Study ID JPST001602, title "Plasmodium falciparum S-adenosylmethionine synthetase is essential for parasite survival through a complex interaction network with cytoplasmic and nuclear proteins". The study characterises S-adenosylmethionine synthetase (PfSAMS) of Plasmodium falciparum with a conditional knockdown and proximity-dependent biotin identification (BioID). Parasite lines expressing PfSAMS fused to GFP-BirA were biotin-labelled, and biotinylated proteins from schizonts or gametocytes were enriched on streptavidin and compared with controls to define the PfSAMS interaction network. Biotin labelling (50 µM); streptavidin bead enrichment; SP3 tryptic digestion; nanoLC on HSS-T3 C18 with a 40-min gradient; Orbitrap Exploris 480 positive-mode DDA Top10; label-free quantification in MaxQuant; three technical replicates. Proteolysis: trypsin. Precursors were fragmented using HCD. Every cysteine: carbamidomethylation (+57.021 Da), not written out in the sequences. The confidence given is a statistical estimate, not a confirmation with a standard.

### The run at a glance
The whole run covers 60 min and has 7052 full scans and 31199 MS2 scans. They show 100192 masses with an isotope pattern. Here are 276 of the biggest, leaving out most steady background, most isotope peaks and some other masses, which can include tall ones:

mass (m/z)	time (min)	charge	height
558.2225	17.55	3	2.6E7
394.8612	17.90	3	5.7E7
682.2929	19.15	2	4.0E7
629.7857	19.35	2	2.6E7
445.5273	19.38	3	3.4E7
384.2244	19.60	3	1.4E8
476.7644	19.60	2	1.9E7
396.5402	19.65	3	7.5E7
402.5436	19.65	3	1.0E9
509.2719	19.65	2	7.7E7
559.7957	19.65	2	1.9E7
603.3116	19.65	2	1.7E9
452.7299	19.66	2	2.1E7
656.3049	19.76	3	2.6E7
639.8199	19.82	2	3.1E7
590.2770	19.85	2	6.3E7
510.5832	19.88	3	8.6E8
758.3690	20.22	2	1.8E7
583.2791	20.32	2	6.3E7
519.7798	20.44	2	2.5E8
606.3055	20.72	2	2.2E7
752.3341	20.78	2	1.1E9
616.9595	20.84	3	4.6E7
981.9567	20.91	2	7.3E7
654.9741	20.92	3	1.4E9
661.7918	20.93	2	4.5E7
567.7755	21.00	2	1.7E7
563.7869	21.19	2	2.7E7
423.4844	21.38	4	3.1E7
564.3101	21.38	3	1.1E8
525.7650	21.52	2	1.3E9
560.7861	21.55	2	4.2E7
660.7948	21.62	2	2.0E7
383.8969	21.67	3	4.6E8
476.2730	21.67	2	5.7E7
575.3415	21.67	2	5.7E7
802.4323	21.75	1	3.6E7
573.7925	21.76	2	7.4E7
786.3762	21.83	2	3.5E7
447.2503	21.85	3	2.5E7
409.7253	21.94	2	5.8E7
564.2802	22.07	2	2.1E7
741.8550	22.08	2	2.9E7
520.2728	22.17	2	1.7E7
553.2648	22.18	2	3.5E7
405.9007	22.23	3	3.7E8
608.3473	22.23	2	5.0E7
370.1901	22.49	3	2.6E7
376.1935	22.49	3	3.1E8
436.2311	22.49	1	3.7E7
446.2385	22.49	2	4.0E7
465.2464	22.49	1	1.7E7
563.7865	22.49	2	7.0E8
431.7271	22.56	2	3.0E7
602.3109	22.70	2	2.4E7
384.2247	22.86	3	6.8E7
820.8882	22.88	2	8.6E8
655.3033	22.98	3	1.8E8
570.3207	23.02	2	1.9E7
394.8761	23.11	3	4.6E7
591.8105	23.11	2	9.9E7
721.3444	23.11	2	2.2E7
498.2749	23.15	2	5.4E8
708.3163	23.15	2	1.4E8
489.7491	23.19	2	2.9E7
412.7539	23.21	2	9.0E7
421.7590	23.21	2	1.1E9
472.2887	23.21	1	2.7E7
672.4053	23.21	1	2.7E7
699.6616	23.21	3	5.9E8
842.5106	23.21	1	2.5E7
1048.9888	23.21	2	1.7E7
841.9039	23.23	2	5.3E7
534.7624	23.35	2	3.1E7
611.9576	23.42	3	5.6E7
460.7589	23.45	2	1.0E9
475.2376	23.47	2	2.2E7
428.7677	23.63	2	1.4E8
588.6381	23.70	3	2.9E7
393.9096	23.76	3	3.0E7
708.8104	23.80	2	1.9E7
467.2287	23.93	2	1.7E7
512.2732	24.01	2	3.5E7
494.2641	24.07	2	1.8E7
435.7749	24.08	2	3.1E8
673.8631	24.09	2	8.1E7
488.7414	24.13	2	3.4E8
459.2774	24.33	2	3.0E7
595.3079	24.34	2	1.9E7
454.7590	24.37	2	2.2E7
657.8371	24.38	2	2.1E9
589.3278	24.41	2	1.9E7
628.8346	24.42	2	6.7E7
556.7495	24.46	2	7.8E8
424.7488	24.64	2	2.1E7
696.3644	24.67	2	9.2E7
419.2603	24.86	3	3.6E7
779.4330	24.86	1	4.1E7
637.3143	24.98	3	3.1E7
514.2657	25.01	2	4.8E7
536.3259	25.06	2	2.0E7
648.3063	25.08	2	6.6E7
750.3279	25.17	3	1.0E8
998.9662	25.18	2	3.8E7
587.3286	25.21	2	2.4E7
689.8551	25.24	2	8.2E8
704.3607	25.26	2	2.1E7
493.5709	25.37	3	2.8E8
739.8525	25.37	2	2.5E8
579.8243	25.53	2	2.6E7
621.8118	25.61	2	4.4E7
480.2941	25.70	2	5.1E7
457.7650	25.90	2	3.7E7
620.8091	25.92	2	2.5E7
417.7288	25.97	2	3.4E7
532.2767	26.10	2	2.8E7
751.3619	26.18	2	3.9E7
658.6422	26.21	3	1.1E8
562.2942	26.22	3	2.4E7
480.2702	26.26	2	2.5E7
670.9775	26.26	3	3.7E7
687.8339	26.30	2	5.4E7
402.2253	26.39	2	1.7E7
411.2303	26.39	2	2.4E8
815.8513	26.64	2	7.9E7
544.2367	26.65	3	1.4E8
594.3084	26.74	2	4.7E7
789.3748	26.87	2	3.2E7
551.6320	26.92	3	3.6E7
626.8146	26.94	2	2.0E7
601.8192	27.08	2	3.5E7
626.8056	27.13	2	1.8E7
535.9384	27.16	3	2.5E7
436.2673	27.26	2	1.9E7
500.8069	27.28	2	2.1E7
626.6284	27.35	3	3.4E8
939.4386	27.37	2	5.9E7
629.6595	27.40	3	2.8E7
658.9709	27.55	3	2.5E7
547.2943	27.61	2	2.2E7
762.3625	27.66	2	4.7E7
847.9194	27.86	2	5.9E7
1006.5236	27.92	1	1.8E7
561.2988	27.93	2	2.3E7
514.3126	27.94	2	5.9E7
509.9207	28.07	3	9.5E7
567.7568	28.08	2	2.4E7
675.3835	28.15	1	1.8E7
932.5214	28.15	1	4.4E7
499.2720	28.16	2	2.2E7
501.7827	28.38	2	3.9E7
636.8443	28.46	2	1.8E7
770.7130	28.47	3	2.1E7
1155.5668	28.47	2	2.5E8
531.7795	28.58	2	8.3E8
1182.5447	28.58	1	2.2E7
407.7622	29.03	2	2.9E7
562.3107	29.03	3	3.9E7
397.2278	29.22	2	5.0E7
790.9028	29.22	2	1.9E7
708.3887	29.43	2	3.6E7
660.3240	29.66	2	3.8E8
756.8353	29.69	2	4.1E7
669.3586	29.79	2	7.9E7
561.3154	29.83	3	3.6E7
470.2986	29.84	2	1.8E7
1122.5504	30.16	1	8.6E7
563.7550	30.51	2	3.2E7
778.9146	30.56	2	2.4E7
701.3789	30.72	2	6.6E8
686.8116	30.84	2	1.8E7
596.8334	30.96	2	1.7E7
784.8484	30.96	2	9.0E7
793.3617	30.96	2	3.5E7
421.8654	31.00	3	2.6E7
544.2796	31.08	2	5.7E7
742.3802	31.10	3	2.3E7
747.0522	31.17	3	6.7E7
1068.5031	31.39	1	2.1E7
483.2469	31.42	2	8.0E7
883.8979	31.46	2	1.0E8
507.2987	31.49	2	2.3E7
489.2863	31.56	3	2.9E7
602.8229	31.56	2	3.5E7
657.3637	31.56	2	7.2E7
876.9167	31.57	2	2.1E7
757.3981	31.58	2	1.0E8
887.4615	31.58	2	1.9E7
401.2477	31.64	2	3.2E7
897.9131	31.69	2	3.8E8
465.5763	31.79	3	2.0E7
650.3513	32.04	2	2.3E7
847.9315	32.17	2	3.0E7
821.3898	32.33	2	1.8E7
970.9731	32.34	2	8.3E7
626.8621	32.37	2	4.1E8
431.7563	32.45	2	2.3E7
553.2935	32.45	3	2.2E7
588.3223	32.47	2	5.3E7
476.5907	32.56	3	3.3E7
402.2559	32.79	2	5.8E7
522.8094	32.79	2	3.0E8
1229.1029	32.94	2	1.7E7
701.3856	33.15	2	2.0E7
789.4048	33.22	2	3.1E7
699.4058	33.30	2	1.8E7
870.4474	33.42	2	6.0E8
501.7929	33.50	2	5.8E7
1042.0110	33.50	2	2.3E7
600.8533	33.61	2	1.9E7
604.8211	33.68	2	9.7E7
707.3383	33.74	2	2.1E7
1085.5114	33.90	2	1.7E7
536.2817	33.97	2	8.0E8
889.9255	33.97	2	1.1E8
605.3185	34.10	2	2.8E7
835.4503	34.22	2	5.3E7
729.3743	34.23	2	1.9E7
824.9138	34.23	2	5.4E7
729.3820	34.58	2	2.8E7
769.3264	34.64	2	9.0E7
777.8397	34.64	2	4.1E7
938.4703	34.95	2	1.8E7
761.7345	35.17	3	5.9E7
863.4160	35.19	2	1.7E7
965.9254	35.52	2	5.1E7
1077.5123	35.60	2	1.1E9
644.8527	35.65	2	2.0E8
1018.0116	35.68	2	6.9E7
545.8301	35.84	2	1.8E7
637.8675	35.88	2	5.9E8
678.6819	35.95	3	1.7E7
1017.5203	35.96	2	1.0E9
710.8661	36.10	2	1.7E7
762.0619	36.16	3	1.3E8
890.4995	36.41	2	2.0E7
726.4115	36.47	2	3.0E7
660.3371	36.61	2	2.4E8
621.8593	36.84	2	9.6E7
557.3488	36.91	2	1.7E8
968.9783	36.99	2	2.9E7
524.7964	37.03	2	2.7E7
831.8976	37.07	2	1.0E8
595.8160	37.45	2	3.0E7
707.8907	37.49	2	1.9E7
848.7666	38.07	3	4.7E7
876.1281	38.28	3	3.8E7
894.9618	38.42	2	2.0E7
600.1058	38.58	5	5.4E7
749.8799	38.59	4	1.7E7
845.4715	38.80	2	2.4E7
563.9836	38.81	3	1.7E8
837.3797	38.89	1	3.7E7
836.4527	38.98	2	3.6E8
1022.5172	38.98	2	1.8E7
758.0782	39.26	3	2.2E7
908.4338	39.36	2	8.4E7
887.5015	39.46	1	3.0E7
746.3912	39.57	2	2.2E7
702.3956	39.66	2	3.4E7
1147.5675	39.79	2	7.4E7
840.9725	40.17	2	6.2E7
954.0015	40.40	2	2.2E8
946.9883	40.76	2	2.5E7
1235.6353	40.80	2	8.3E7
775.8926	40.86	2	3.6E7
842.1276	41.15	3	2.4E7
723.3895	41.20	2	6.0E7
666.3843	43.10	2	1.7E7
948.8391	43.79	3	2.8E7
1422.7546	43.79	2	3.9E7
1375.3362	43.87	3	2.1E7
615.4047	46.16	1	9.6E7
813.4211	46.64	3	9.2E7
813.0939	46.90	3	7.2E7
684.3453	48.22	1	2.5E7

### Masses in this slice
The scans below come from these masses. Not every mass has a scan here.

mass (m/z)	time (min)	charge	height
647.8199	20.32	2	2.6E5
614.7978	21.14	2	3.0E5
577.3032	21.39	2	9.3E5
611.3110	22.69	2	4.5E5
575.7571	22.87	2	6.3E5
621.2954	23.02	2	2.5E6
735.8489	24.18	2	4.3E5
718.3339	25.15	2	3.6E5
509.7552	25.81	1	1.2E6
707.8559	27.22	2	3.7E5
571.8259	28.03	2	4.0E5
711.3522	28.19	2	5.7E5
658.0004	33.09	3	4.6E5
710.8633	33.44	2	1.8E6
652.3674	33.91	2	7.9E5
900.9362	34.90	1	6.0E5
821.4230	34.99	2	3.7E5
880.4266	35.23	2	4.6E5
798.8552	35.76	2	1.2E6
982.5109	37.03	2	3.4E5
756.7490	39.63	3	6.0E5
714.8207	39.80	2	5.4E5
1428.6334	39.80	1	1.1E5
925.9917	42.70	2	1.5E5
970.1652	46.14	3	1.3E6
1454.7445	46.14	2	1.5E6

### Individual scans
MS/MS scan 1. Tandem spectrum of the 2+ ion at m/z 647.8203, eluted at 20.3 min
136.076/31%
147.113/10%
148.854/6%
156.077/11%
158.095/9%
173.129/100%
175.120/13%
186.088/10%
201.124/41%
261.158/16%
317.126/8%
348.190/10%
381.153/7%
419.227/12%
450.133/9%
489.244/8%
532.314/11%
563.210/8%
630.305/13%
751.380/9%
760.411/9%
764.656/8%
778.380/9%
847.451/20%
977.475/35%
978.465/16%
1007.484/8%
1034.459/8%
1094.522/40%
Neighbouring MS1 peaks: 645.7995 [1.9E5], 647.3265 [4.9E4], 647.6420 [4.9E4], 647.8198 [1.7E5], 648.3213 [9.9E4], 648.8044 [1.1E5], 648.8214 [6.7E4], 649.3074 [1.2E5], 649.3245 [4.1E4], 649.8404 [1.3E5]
Annotated peaks: y1 at 147.113; y2 at 261.158; y3 at 348.190; y4 at 419.227; y5 at 532.314; y7 at 760.411; y8 at 847.451; y9 at 1007.484; y10 at 1094.522; b2 at 201.124; a2 at 173.129; internal SCSD at 450.133
Peptide: TVSCSDIIASNK - high, 99%

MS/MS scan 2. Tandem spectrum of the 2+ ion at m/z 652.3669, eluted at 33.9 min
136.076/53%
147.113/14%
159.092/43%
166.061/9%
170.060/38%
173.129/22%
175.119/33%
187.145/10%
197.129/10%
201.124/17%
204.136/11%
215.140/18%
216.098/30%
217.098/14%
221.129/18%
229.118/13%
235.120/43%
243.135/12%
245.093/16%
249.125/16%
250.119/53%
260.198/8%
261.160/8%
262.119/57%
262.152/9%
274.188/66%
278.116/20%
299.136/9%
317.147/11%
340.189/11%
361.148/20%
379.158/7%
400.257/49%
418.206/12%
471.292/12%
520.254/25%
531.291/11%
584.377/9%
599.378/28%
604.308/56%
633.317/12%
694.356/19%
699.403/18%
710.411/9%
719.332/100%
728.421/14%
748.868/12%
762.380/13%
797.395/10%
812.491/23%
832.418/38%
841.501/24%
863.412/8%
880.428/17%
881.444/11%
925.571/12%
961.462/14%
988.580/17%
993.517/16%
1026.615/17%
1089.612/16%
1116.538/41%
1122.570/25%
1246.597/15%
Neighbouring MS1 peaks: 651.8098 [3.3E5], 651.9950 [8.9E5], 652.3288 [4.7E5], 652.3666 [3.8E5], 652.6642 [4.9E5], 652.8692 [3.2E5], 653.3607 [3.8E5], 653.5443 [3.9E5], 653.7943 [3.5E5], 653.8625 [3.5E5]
Annotated peaks: y1 at 147.113; y2 at 204.136; y4 at 400.257; y5 at 471.292; y6 at 584.377; y7 at 699.403; y8 at 812.491; y9 at 925.571; y10 at 1026.615; b2 at 278.116; b3 at 379.158; b3-H2O at 361.148; a2 at 250.119; imm(Y) at 136.076
Peptide: NYTIIDIAPVGK - high, 99%
Probable co-eluting peptide: FNVPHIGDIEIDSQDVR (3+), giving y1 at 175.119; b2 at 262.119; y2 at 274.188; y5 at 604.308; y6 at 719.332; y7 at 832.418; b8 at 880.428; y8 at 961.462; b9 at 993.517; y11 at 1246.597

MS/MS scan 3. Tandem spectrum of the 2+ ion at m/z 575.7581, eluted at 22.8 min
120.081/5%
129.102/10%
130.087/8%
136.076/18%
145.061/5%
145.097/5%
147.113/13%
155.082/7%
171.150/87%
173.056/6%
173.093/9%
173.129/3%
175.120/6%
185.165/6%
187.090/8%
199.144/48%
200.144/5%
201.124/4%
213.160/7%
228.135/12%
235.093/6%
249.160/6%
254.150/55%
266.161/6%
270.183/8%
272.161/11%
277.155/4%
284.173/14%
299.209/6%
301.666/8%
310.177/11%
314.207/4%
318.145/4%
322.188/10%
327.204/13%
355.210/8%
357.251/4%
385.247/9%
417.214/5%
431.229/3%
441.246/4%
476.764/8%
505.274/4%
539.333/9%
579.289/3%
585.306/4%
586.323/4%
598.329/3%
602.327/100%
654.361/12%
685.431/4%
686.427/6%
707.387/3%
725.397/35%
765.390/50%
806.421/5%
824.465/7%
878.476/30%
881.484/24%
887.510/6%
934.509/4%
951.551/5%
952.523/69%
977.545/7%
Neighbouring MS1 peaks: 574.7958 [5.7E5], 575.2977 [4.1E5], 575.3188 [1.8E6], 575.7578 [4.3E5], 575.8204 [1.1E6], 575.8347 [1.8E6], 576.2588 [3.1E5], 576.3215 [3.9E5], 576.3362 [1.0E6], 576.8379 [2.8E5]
Annotated peaks: y1 at 147.113; y2 at 310.177; y4 at 586.323; b2 at 173.056; y1-H2O at 129.102; y1-NH3 at 130.087; a2 at 145.061; imm(Y) at 136.076
Peptide: DGDNYYIYK - fairly high, 90%
Probable co-eluting peptide: ATVLYPATTGR (2+), giving b2 at 173.093; y1 at 175.120; b3 at 272.161; b4 at 385.247; y5 at 505.274; y6 at 602.327; y7 at 765.390; y8 at 878.476; y9 at 977.545

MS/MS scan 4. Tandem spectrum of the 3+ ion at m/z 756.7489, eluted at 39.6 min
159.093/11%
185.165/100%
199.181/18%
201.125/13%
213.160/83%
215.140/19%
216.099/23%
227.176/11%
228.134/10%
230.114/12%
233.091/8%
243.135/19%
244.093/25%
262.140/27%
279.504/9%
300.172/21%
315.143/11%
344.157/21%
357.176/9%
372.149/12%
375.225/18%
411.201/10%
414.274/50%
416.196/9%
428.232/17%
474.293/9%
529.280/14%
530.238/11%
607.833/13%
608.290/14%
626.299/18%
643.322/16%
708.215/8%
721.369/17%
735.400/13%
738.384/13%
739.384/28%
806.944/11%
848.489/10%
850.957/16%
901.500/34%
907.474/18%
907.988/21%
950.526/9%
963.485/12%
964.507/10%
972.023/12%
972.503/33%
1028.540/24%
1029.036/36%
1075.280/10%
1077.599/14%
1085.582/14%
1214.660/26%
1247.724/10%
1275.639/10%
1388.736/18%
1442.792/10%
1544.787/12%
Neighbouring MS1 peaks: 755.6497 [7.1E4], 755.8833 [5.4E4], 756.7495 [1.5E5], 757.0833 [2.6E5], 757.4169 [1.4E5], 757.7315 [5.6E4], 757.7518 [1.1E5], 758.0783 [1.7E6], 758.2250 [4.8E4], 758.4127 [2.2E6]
Annotated peaks: y2 at 262.140; y3 at 375.225; y4 at 474.293; y6 at 735.400; y7 at 848.489; y9 at 1077.599; y10 at 1214.660; y10++ at 607.833; y12 at 1442.792; y14++ at 806.944; y16++ at 907.474; y18++ at 1028.540; b2 at 213.160; y17-NH3++ at 963.485; a2 at 185.165; internal LEN at 357.176; y18++ 13C at 1029.036
Peptide: VLLENSGLDIHQTLFNVIDK - high, 99%

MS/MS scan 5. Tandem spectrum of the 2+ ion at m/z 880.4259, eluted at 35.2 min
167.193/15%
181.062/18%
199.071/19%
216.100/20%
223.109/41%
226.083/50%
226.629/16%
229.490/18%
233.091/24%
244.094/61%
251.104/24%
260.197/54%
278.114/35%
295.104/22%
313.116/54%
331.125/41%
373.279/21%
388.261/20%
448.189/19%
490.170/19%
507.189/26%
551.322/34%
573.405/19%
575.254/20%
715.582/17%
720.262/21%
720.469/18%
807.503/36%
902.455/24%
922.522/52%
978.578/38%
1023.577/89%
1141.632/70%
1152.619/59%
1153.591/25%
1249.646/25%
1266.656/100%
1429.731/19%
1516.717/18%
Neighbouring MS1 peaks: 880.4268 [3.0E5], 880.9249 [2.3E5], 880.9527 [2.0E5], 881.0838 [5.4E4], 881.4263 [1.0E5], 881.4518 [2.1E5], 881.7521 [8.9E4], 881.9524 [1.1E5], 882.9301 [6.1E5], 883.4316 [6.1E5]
Annotated peaks: y2 at 260.197; y3 at 373.279; y5 at 573.405; y6 at 720.469; y7 at 807.503; y8 at 922.522; y9 at 1023.577; y10 at 1152.619; y11 at 1266.656; y12 at 1429.731; b2 at 244.094; b3 at 331.125; y11-NH3 at 1249.646; b2-H2O at 226.083; b3-H2O at 313.116; a2 at 216.100; internal SY-CO at 223.109; internal SY-H2O at 233.091; internal SY at 251.104; internal YN at 278.114
Peptide: ENSYNETDSFSLLIK - high, 99%

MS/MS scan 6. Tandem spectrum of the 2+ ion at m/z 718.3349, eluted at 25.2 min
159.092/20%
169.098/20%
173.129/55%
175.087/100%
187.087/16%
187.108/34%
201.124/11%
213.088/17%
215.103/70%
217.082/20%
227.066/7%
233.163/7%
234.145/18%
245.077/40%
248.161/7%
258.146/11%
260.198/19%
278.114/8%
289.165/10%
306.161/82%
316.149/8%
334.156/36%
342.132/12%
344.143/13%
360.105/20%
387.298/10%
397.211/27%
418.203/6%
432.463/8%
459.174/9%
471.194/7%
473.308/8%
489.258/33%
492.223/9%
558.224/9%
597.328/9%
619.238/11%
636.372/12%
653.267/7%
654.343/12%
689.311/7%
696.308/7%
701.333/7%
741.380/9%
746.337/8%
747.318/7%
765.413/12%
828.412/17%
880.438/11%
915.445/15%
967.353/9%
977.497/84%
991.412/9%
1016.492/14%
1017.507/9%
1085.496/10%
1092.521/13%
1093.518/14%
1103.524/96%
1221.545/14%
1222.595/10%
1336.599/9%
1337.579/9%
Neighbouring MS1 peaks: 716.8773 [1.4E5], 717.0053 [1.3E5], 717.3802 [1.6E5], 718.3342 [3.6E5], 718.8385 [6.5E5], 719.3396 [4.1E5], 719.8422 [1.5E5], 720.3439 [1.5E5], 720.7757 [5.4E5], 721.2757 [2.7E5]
Annotated peaks: y2 at 260.198; y4 at 473.308; y5 at 636.372; y6 at 765.413; y7 at 880.438; y8 at 977.497; y8++ at 489.258; y9 at 1092.521; y10 at 1221.545; y11 at 1336.599; b2 at 215.103; b3 at 344.143; b4 at 459.174; a2 at 187.108; a3 at 316.149; internal EDP at 342.132; internal DED at 360.105; internal PDEYN at 619.238; y9 13C at 1093.518
Peptide: VDEDPDEYNVLK - high, 99%

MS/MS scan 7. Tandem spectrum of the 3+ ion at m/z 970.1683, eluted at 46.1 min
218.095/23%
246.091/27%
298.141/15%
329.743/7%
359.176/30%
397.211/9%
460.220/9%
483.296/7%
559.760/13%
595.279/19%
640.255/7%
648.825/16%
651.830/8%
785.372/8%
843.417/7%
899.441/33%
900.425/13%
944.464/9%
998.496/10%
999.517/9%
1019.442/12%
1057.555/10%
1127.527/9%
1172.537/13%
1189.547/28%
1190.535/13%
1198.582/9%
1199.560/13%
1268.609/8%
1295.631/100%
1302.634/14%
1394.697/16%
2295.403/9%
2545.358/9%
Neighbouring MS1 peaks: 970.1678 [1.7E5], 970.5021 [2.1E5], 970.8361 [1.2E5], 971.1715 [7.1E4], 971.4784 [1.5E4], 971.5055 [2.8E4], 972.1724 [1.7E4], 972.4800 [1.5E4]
Annotated peaks: y7 at 785.372; y9 at 899.441; y10 at 998.496; y11 at 1127.527; y12 at 1198.582; y13 at 1295.631; y14 at 1394.697; b2 at 246.091; b3 at 359.176; b4 at 460.220; b10 at 1019.442; b12 at 1189.547; b13 at 1302.634; b12-NH3 at 1172.537; a2 at 218.095; internal PAE at 298.141; internal VPAE at 397.211
Peptide: NMITGTSQADVALLVVPAEVGGFEGAFSK - fairly high, 90%

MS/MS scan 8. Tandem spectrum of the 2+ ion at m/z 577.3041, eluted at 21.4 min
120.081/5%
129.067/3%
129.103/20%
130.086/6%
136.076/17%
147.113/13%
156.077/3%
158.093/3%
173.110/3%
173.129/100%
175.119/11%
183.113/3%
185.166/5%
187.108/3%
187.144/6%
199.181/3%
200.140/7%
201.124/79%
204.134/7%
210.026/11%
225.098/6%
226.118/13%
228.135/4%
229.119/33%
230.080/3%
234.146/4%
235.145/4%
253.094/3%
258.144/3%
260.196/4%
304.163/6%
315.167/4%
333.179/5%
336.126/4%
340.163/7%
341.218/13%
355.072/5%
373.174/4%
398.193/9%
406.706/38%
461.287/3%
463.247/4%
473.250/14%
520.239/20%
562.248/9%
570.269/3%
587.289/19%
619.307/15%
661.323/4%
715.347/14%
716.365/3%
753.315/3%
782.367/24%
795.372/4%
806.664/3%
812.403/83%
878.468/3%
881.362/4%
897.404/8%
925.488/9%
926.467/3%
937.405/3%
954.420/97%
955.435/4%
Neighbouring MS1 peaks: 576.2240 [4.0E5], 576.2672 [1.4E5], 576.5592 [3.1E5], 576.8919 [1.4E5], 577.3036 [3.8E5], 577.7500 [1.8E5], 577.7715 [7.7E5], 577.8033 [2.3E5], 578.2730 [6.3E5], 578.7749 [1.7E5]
Annotated peaks: y1 at 175.119; y4 at 473.250; y5 at 587.289; y6 at 715.347; y7 at 812.403; y7++ at 406.706; y8 at 925.488; y8++ at 463.247; b2 at 229.119; y1-NH3 at 158.093; y5-NH3 at 570.269; y7-NH3 at 795.372; y7-NH3++ at 398.193; a2 at 201.124; internal PQN at 340.163
Peptide: DILPQNPSNR - high, 99%

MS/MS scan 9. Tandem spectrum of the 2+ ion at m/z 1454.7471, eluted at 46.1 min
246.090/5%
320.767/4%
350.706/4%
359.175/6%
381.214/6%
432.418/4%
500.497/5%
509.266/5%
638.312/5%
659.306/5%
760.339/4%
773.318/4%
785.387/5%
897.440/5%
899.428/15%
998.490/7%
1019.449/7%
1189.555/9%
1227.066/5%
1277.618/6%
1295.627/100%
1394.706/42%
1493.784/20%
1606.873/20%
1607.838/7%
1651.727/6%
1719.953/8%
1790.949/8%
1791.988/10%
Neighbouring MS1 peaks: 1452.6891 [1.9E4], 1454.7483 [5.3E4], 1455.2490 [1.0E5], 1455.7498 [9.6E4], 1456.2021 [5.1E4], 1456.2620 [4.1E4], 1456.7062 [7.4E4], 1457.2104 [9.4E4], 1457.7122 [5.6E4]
Same neutral mass as scan 7, at another charge and at about the same time. The peaks in common include scan 7's b3, b10, b12, y7, y9, y10, y13 and y14.
Annotated peaks: y3 at 381.214; y5 at 509.266; y6 at 638.312; y7 at 785.387; y9 at 899.428; y10 at 998.490; y13 at 1295.627; y14 at 1394.706; y15 at 1493.784; y16 at 1606.873; y17 at 1719.953; y18 at 1790.949; b2 at 246.090; b3 at 359.175; b10 at 1019.449; b12 at 1189.555; y13-H2O at 1277.618
Peptide: NMITGTSQADVALLVVPAEVGGFEGAFSK - high, 99%

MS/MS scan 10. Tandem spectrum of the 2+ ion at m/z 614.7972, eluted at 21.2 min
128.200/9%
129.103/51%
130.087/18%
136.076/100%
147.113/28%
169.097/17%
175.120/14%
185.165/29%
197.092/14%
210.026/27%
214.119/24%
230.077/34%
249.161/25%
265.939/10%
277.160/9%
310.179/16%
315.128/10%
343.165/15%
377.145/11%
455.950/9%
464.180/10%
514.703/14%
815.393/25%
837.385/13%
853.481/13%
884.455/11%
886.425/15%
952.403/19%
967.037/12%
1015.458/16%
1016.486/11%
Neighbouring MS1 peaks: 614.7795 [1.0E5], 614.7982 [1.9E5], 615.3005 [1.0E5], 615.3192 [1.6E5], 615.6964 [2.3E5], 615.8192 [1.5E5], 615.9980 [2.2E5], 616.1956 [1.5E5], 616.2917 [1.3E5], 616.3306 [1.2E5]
Annotated peaks: y1 at 147.113; y2 at 310.179; y6 at 815.393; y7 at 886.425; y8 at 1015.458; b2 at 214.119; b3 at 343.165; y1-H2O at 129.103; y1-NH3 at 130.087; b2-NH3 at 197.092; internal ND at 230.077; internal NEA at 315.128; internal AYND at 464.180; imm(Y) at 136.076
Peptide: VNEAYNDIYK - high, 99%

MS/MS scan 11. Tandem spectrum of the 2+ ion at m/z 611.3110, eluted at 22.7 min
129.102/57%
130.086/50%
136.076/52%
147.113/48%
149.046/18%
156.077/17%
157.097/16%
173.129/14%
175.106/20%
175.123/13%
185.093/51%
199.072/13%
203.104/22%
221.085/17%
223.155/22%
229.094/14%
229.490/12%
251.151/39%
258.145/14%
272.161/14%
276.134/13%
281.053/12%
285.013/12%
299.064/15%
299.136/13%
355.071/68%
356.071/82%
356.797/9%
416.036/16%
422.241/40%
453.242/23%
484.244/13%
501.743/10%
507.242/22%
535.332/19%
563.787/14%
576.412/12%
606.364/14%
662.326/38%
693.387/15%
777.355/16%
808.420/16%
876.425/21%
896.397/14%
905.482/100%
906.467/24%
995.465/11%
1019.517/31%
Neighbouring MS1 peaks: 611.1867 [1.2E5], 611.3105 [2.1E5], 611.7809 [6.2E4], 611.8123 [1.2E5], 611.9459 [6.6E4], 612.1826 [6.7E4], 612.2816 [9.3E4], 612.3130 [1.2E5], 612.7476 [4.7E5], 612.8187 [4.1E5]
Annotated peaks: y1 at 147.113; y3 at 422.241; y4 at 535.332; y5 at 606.364; y6 at 693.387; y7 at 808.420; y8 at 905.482; y8++ at 453.242; y9 at 1019.517; b2 at 203.104; y1-H2O at 129.102; y1-NH3 at 130.086; y2-NH3 at 258.145; y9-NH3++ at 501.743; b2-H2O at 185.093; b3-H2O at 299.136; a2 at 175.106; internal SAI at 272.161; internal PDSAI at 484.244
Peptide: TTNPDSAIFQK - high, 99%

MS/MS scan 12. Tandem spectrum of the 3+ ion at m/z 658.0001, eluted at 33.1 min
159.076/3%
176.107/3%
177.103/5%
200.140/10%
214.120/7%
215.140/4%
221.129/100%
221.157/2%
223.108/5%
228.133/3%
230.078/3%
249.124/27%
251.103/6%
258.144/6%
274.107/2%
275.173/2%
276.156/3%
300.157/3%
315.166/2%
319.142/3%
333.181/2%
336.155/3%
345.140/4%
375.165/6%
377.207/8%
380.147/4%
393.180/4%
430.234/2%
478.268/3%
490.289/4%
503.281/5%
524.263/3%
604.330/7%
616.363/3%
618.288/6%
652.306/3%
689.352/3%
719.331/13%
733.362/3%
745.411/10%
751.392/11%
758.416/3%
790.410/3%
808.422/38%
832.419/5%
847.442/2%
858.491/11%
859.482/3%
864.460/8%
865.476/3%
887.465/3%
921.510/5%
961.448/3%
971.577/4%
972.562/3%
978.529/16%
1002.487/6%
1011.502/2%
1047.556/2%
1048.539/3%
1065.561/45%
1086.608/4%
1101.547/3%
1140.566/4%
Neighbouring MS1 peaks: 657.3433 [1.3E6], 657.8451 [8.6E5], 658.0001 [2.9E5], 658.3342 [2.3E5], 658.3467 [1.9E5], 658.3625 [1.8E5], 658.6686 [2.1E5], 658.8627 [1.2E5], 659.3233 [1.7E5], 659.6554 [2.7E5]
Annotated peaks: y2 at 275.173; y5 at 618.288; y6 at 719.331; y7 at 832.419; y8 at 961.448; b2 at 228.133; b6 at 652.306; b8 at 864.460; b10 at 1140.566; y2-NH3 at 258.144; b7-H2O at 733.362; b8-NH3 at 847.442; a2 at 200.140; a3 at 315.166
Peptide: NIDAHTVLFEITNNDQK - fairly high, 90%

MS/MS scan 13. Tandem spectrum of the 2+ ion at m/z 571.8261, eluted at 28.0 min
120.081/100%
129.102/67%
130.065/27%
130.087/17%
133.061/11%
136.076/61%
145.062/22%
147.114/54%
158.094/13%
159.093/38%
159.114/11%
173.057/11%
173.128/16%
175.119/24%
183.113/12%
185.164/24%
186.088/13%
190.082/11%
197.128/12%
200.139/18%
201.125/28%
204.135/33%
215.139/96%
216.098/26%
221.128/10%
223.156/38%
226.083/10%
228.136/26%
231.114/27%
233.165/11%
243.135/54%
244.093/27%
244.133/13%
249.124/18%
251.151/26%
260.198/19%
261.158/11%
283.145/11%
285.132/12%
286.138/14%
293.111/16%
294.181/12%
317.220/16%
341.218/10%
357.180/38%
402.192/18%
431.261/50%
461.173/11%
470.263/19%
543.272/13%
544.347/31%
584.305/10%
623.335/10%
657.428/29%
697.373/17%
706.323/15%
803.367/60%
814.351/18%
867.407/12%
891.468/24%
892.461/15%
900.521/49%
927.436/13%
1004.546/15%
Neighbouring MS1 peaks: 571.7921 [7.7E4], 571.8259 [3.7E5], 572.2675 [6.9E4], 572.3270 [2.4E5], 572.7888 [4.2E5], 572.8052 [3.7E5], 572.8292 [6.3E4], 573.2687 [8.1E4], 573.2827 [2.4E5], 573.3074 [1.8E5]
Annotated peaks: y1 at 147.114; y2 at 204.135; y3 at 317.220; y4 at 431.261; y5 at 544.347; y6 at 657.428; y8 at 900.521; b2 at 243.135; b3 at 357.180; y1-H2O at 129.102; y1-NH3 at 130.087; a2 at 215.139; internal IIN at 341.218; internal NEII at 470.263
Peptide: LENEIINIGK - high, 99%

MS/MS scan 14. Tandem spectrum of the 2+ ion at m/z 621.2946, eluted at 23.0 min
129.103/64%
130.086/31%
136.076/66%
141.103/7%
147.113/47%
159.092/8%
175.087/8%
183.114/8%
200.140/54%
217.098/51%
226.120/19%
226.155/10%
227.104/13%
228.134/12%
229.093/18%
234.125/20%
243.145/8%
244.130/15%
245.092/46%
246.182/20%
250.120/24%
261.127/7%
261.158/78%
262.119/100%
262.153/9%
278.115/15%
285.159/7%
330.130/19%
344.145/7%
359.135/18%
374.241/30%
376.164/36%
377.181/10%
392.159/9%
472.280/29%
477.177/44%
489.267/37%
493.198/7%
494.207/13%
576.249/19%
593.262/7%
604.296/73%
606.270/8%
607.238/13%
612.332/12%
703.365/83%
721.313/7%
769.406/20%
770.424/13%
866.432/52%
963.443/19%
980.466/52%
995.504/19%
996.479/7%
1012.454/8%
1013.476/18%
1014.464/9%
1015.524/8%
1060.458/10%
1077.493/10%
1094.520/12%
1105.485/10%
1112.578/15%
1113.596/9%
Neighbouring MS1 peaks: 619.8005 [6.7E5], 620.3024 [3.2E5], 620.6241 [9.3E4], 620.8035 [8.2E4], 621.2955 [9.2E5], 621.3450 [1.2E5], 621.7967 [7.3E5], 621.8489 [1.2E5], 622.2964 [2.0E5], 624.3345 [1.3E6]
Annotated peaks: y1 at 147.113; y2 at 261.158; y3 at 374.241; y4 at 489.267; y5 at 604.296; y6 at 703.365; y7 at 866.432; y8 at 980.466; y9 at 1094.520; b2 at 262.119; b3 at 376.164; y1-H2O at 129.103; y1-NH3 at 130.086; y2-H2O at 243.145; y2-NH3 at 244.130; y8-NH3 at 963.443; y9-NH3 at 1077.493; b2-NH3 at 245.092; b3-NH3 at 359.135; a2 at 234.125; internal IN-CO at 200.140; internal IN at 228.134; internal NN at 229.093; internal NY-CO at 250.120; internal NY at 278.115; internal VDD at 330.130; internal DDI at 344.145; internal NYV at 377.181; internal NNY at 392.159; internal YVDD at 493.198; imm(Y) at 136.076
Peptide: FNNYVDDINK - high, 99%

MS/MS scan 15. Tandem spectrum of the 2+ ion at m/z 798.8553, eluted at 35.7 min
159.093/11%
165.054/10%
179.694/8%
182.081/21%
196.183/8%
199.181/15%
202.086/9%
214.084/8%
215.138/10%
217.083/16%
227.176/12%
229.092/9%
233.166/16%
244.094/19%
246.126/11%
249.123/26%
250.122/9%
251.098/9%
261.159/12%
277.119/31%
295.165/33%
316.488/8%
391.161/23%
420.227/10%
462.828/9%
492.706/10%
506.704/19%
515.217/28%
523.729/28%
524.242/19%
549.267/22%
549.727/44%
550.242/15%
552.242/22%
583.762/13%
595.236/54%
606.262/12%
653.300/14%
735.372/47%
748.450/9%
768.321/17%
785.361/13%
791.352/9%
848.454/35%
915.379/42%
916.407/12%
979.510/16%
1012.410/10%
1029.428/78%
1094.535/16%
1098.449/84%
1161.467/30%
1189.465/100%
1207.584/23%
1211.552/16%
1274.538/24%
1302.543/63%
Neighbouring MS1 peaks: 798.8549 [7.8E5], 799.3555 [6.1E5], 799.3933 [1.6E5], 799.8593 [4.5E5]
Annotated peaks: y1 at 182.081; y2 at 295.165; b5 at 552.242; b7 at 768.321; b8 at 915.379; b9 at 1029.428; b9++ at 515.217; b10 at 1189.465; b10++ at 595.236; b11 at 1302.543; b9-NH3 at 1012.410; b9-NH3++ at 506.704; a2 at 217.083; a10 at 1161.467
Peptide: DEGLHTDFNCLIY - high, 99%

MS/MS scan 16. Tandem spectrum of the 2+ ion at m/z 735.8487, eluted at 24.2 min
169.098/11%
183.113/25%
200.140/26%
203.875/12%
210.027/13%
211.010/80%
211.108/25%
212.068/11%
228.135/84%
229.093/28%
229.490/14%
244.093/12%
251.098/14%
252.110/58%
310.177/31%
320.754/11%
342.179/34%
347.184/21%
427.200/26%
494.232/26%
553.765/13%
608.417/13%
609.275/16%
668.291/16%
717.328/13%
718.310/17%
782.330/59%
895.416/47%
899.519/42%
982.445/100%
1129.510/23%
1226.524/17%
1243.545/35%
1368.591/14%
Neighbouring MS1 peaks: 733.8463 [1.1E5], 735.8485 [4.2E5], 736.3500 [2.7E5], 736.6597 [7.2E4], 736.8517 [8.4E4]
Annotated peaks: y2 at 310.177; y5 at 668.291; y6 at 782.330; y7 at 895.416; y8 at 982.445; y9 at 1129.510; y10 at 1243.545; b2 at 228.135; b3 at 342.179; y10-NH3 at 1226.524; b2-NH3 at 211.108; a2 at 200.140; internal NN at 229.093; internal NE at 244.093
Peptide: LNNFSINNEDYK - high, 99%

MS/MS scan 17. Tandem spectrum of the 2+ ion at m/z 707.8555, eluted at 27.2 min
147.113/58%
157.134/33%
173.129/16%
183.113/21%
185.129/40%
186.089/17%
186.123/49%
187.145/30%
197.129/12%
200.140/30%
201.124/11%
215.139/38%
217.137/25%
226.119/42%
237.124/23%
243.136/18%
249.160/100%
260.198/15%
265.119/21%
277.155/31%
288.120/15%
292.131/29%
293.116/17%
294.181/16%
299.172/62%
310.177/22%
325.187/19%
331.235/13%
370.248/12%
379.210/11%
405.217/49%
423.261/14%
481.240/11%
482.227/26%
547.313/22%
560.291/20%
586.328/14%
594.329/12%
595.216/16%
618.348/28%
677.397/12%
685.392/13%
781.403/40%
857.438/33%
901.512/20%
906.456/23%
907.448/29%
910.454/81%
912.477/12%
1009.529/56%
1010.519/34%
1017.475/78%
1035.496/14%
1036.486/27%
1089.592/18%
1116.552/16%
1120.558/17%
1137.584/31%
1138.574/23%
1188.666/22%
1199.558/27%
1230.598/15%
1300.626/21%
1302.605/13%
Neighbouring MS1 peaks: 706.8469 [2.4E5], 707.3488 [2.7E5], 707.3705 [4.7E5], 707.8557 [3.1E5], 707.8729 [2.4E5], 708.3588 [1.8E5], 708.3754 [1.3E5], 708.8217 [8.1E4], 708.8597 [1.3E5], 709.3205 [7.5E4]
Annotated peaks: y1 at 147.113; y2 at 310.177; y3 at 423.261; y4 at 586.328; y5 at 685.392; y7 at 857.438; y8 at 1017.475; y9 at 1116.552; b2 at 185.129; b3 at 299.172; a2 at 157.134
Peptide: IANVCGDVYIYK - high, 99%
Probable co-eluting peptide: LYQVEYASEAIK (2+), giving y2 at 260.198; b2 at 277.155; y3 at 331.235; b3 at 405.217; y5 at 547.313; y6 at 618.348; y8 at 910.454; y9 at 1009.529; y10 at 1137.584

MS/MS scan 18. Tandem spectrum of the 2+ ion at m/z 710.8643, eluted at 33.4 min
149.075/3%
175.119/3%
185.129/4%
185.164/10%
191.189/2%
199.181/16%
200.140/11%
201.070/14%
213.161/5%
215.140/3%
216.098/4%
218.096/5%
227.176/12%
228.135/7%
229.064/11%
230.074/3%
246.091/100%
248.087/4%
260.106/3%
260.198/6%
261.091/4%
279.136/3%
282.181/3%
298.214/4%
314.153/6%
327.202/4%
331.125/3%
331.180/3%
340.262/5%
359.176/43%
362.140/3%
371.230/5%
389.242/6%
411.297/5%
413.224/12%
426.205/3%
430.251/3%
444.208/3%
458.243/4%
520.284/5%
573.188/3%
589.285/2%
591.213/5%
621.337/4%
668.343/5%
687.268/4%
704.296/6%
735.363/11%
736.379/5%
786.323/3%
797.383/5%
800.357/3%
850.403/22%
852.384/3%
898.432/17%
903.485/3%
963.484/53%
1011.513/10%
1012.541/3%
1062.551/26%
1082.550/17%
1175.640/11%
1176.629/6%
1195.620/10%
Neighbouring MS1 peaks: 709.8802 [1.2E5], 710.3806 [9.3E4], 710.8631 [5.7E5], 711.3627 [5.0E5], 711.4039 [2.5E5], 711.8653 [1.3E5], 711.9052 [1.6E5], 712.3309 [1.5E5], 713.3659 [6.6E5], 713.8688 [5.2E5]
Annotated peaks: y2 at 260.198; y3 at 389.242; y4 at 520.284; y5 at 621.337; y6 at 735.363; y7 at 850.403; y8 at 963.484; y9 at 1062.551; y10 at 1175.640; b2 at 246.091; b3 at 359.176; b4 at 458.243; y3-H2O at 371.230; b2-NH3 at 229.064; b6-H2O at 668.343; a2 at 218.096; a3 at 331.180; a4 at 430.251; internal LV-CO at 185.164; internal NL-CO at 200.140; internal LV at 213.161; internal NT at 216.098; internal NL at 228.135; internal ME at 261.091; internal NLV at 327.202; internal DNT at 331.125; internal TME at 362.140; internal LDNT at 444.208
Peptide: MNLVLDNTMEIK - high, 99%

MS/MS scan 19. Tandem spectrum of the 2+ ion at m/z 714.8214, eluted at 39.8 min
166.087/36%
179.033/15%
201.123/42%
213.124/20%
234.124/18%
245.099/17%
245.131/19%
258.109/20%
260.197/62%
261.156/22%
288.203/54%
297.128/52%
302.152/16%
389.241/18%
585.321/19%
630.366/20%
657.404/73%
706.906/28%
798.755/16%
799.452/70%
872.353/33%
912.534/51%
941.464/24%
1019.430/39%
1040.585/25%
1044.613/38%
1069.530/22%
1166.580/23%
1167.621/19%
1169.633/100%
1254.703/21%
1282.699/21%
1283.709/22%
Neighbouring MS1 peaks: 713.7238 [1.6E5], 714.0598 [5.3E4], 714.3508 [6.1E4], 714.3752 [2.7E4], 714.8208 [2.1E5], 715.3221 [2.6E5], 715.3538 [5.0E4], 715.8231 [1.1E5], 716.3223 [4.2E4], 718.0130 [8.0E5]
Annotated peaks: y1 at 166.087; y2 at 297.128; b2 at 201.123; b8 at 872.353; b9 at 1019.430
Peptide: VTGPCNENFIMF - fairly high, 90%

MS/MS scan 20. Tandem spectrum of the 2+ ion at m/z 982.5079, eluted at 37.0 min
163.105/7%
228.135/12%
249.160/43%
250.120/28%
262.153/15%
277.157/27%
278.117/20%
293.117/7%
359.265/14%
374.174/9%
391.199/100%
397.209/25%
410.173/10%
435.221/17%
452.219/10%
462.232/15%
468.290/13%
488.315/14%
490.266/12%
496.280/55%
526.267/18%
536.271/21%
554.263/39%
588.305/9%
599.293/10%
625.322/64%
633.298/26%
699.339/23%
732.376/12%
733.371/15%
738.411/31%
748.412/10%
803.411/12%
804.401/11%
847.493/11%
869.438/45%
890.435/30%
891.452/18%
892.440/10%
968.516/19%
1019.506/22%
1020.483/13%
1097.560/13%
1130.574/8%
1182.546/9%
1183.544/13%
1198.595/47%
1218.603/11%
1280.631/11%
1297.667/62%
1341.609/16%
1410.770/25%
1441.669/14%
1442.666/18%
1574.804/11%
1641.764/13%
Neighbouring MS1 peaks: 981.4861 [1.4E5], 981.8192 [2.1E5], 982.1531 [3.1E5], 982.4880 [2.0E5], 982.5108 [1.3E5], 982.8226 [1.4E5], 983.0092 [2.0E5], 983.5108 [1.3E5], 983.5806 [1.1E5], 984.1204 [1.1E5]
Annotated peaks: y4 at 435.221; y5 at 536.271; y6 at 699.339; y8 at 869.438; y9 at 968.516; y10 at 1097.560; y11 at 1198.595; y12 at 1297.667; y13 at 1410.770; b2 at 277.157; b3 at 391.199; b4 at 554.263; y12-NH3 at 1280.631; b3-NH3 at 374.174; b6-H2O at 748.412; a2 at 249.160; a4 at 526.267; internal IN at 228.135; internal NY-CO at 250.120; internal NY at 278.117; internal NYIV at 490.266
Peptide: YINYIVTEVGLYTSSNK - high, 99%

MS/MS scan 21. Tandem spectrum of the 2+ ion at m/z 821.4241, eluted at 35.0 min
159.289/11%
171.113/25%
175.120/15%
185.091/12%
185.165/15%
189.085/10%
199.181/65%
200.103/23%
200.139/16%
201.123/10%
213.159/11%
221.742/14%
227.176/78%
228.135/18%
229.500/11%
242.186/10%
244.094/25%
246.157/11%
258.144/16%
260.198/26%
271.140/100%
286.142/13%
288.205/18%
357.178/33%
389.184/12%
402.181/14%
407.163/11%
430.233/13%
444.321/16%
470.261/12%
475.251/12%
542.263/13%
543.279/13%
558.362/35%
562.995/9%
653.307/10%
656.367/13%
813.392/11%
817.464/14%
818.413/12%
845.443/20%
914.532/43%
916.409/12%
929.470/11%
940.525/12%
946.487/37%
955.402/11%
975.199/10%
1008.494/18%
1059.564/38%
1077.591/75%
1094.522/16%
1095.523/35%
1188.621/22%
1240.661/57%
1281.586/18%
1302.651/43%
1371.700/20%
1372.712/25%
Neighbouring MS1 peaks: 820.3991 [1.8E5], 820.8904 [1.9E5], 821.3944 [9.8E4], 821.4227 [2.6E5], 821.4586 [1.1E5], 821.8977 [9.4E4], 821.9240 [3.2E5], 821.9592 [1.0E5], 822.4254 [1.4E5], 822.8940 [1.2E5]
Annotated peaks: y2 at 260.198; y4 at 444.321; y5 at 558.362; y8 at 914.532; y9 at 1077.591; y10 at 1240.661; y11 at 1371.700; b3 at 271.140; b4 at 402.181; y2-H2O at 242.186; internal DQI at 357.178; y11 13C at 1372.712
Peptide: AAQMYYDQINAILK - high, 99%

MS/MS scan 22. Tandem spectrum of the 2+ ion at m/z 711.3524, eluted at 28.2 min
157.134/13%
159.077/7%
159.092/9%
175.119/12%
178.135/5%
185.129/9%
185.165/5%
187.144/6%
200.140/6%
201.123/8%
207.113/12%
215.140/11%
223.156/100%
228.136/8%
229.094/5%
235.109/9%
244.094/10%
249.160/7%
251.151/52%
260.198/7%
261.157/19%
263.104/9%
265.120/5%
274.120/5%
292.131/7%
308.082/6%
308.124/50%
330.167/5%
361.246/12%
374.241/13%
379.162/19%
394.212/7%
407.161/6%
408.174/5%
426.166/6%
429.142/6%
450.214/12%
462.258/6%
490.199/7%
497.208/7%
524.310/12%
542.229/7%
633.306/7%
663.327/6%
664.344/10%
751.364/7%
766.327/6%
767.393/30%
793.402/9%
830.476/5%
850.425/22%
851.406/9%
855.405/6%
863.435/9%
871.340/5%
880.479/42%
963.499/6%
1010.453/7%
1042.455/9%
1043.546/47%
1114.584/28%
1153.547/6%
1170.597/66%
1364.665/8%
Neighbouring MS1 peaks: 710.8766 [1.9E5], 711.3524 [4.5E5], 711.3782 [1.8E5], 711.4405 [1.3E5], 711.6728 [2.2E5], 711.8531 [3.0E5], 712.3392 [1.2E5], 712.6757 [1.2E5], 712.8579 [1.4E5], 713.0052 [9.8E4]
Annotated peaks: y2 at 260.198; y3 at 361.246; y4 at 524.310; y6 at 767.393; y7 at 880.479; y8 at 1043.546; y9 at 1114.584; b3 at 308.124; b4 at 379.162; b5 at 542.229; internal GYA at 292.131
Peptide: SGYAYINEYTIK - high, 99%

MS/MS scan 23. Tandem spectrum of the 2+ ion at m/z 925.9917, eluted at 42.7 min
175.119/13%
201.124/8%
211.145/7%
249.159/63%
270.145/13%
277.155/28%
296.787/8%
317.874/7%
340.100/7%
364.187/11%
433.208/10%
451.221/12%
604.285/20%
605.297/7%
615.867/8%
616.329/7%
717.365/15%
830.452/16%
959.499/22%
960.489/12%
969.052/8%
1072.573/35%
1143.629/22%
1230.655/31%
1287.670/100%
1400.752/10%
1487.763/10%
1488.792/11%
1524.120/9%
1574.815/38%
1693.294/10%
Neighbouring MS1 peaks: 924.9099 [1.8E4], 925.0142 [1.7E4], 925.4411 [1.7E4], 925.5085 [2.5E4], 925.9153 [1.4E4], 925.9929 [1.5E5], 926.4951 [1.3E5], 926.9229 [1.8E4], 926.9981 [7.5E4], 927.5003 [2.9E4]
Annotated peaks: y1 at 175.119; y4 at 604.285; y5 at 717.365; y6 at 830.452; y7 at 959.499; y8 at 1072.573; y9 at 1143.629; y10 at 1230.655; y11 at 1287.670; y12 at 1400.752; y14 at 1574.815; b2 at 277.155; b3 at 364.187; b4 at 451.221; b4-H2O at 433.208; a2 at 249.159; internal IS at 201.124
Peptide: YISSLGSAIELINWER - high, 99%

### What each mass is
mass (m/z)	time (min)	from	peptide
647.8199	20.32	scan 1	TVSCSDIIASNK
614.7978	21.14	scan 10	VNEAYNDIYK
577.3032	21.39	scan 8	DILPQNPSNR
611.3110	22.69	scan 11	TTNPDSAIFQK
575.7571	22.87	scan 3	DGDNYYIYK
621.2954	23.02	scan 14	FNNYVDDINK
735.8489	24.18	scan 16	LNNFSINNEDYK
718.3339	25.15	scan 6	VDEDPDEYNVLK
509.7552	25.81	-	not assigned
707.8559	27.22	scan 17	IANVCGDVYIYK
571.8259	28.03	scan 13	LENEIINIGK
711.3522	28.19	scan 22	SGYAYINEYTIK
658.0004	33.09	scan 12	NIDAHTVLFEITNNDQK
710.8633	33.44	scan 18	MNLVLDNTMEIK
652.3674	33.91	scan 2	NYTIIDIAPVGK
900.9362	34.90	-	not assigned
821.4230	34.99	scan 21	AAQMYYDQINAILK
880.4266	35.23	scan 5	ENSYNETDSFSLLIK
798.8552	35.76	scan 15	DEGLHTDFNCLIY
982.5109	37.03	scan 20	YINYIVTEVGLYTSSNK
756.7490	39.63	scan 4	VLLENSGLDIHQTLFNVIDK
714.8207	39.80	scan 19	VTGPCNENFIMF
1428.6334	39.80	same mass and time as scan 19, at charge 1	VTGPCNENFIMF
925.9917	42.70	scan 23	YISSLGSAIELINWER
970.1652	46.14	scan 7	NMITGTSQADVALLVVPAEVGGFEGAFSK
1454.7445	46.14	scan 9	NMITGTSQADVALLVVPAEVGGFEGAFSK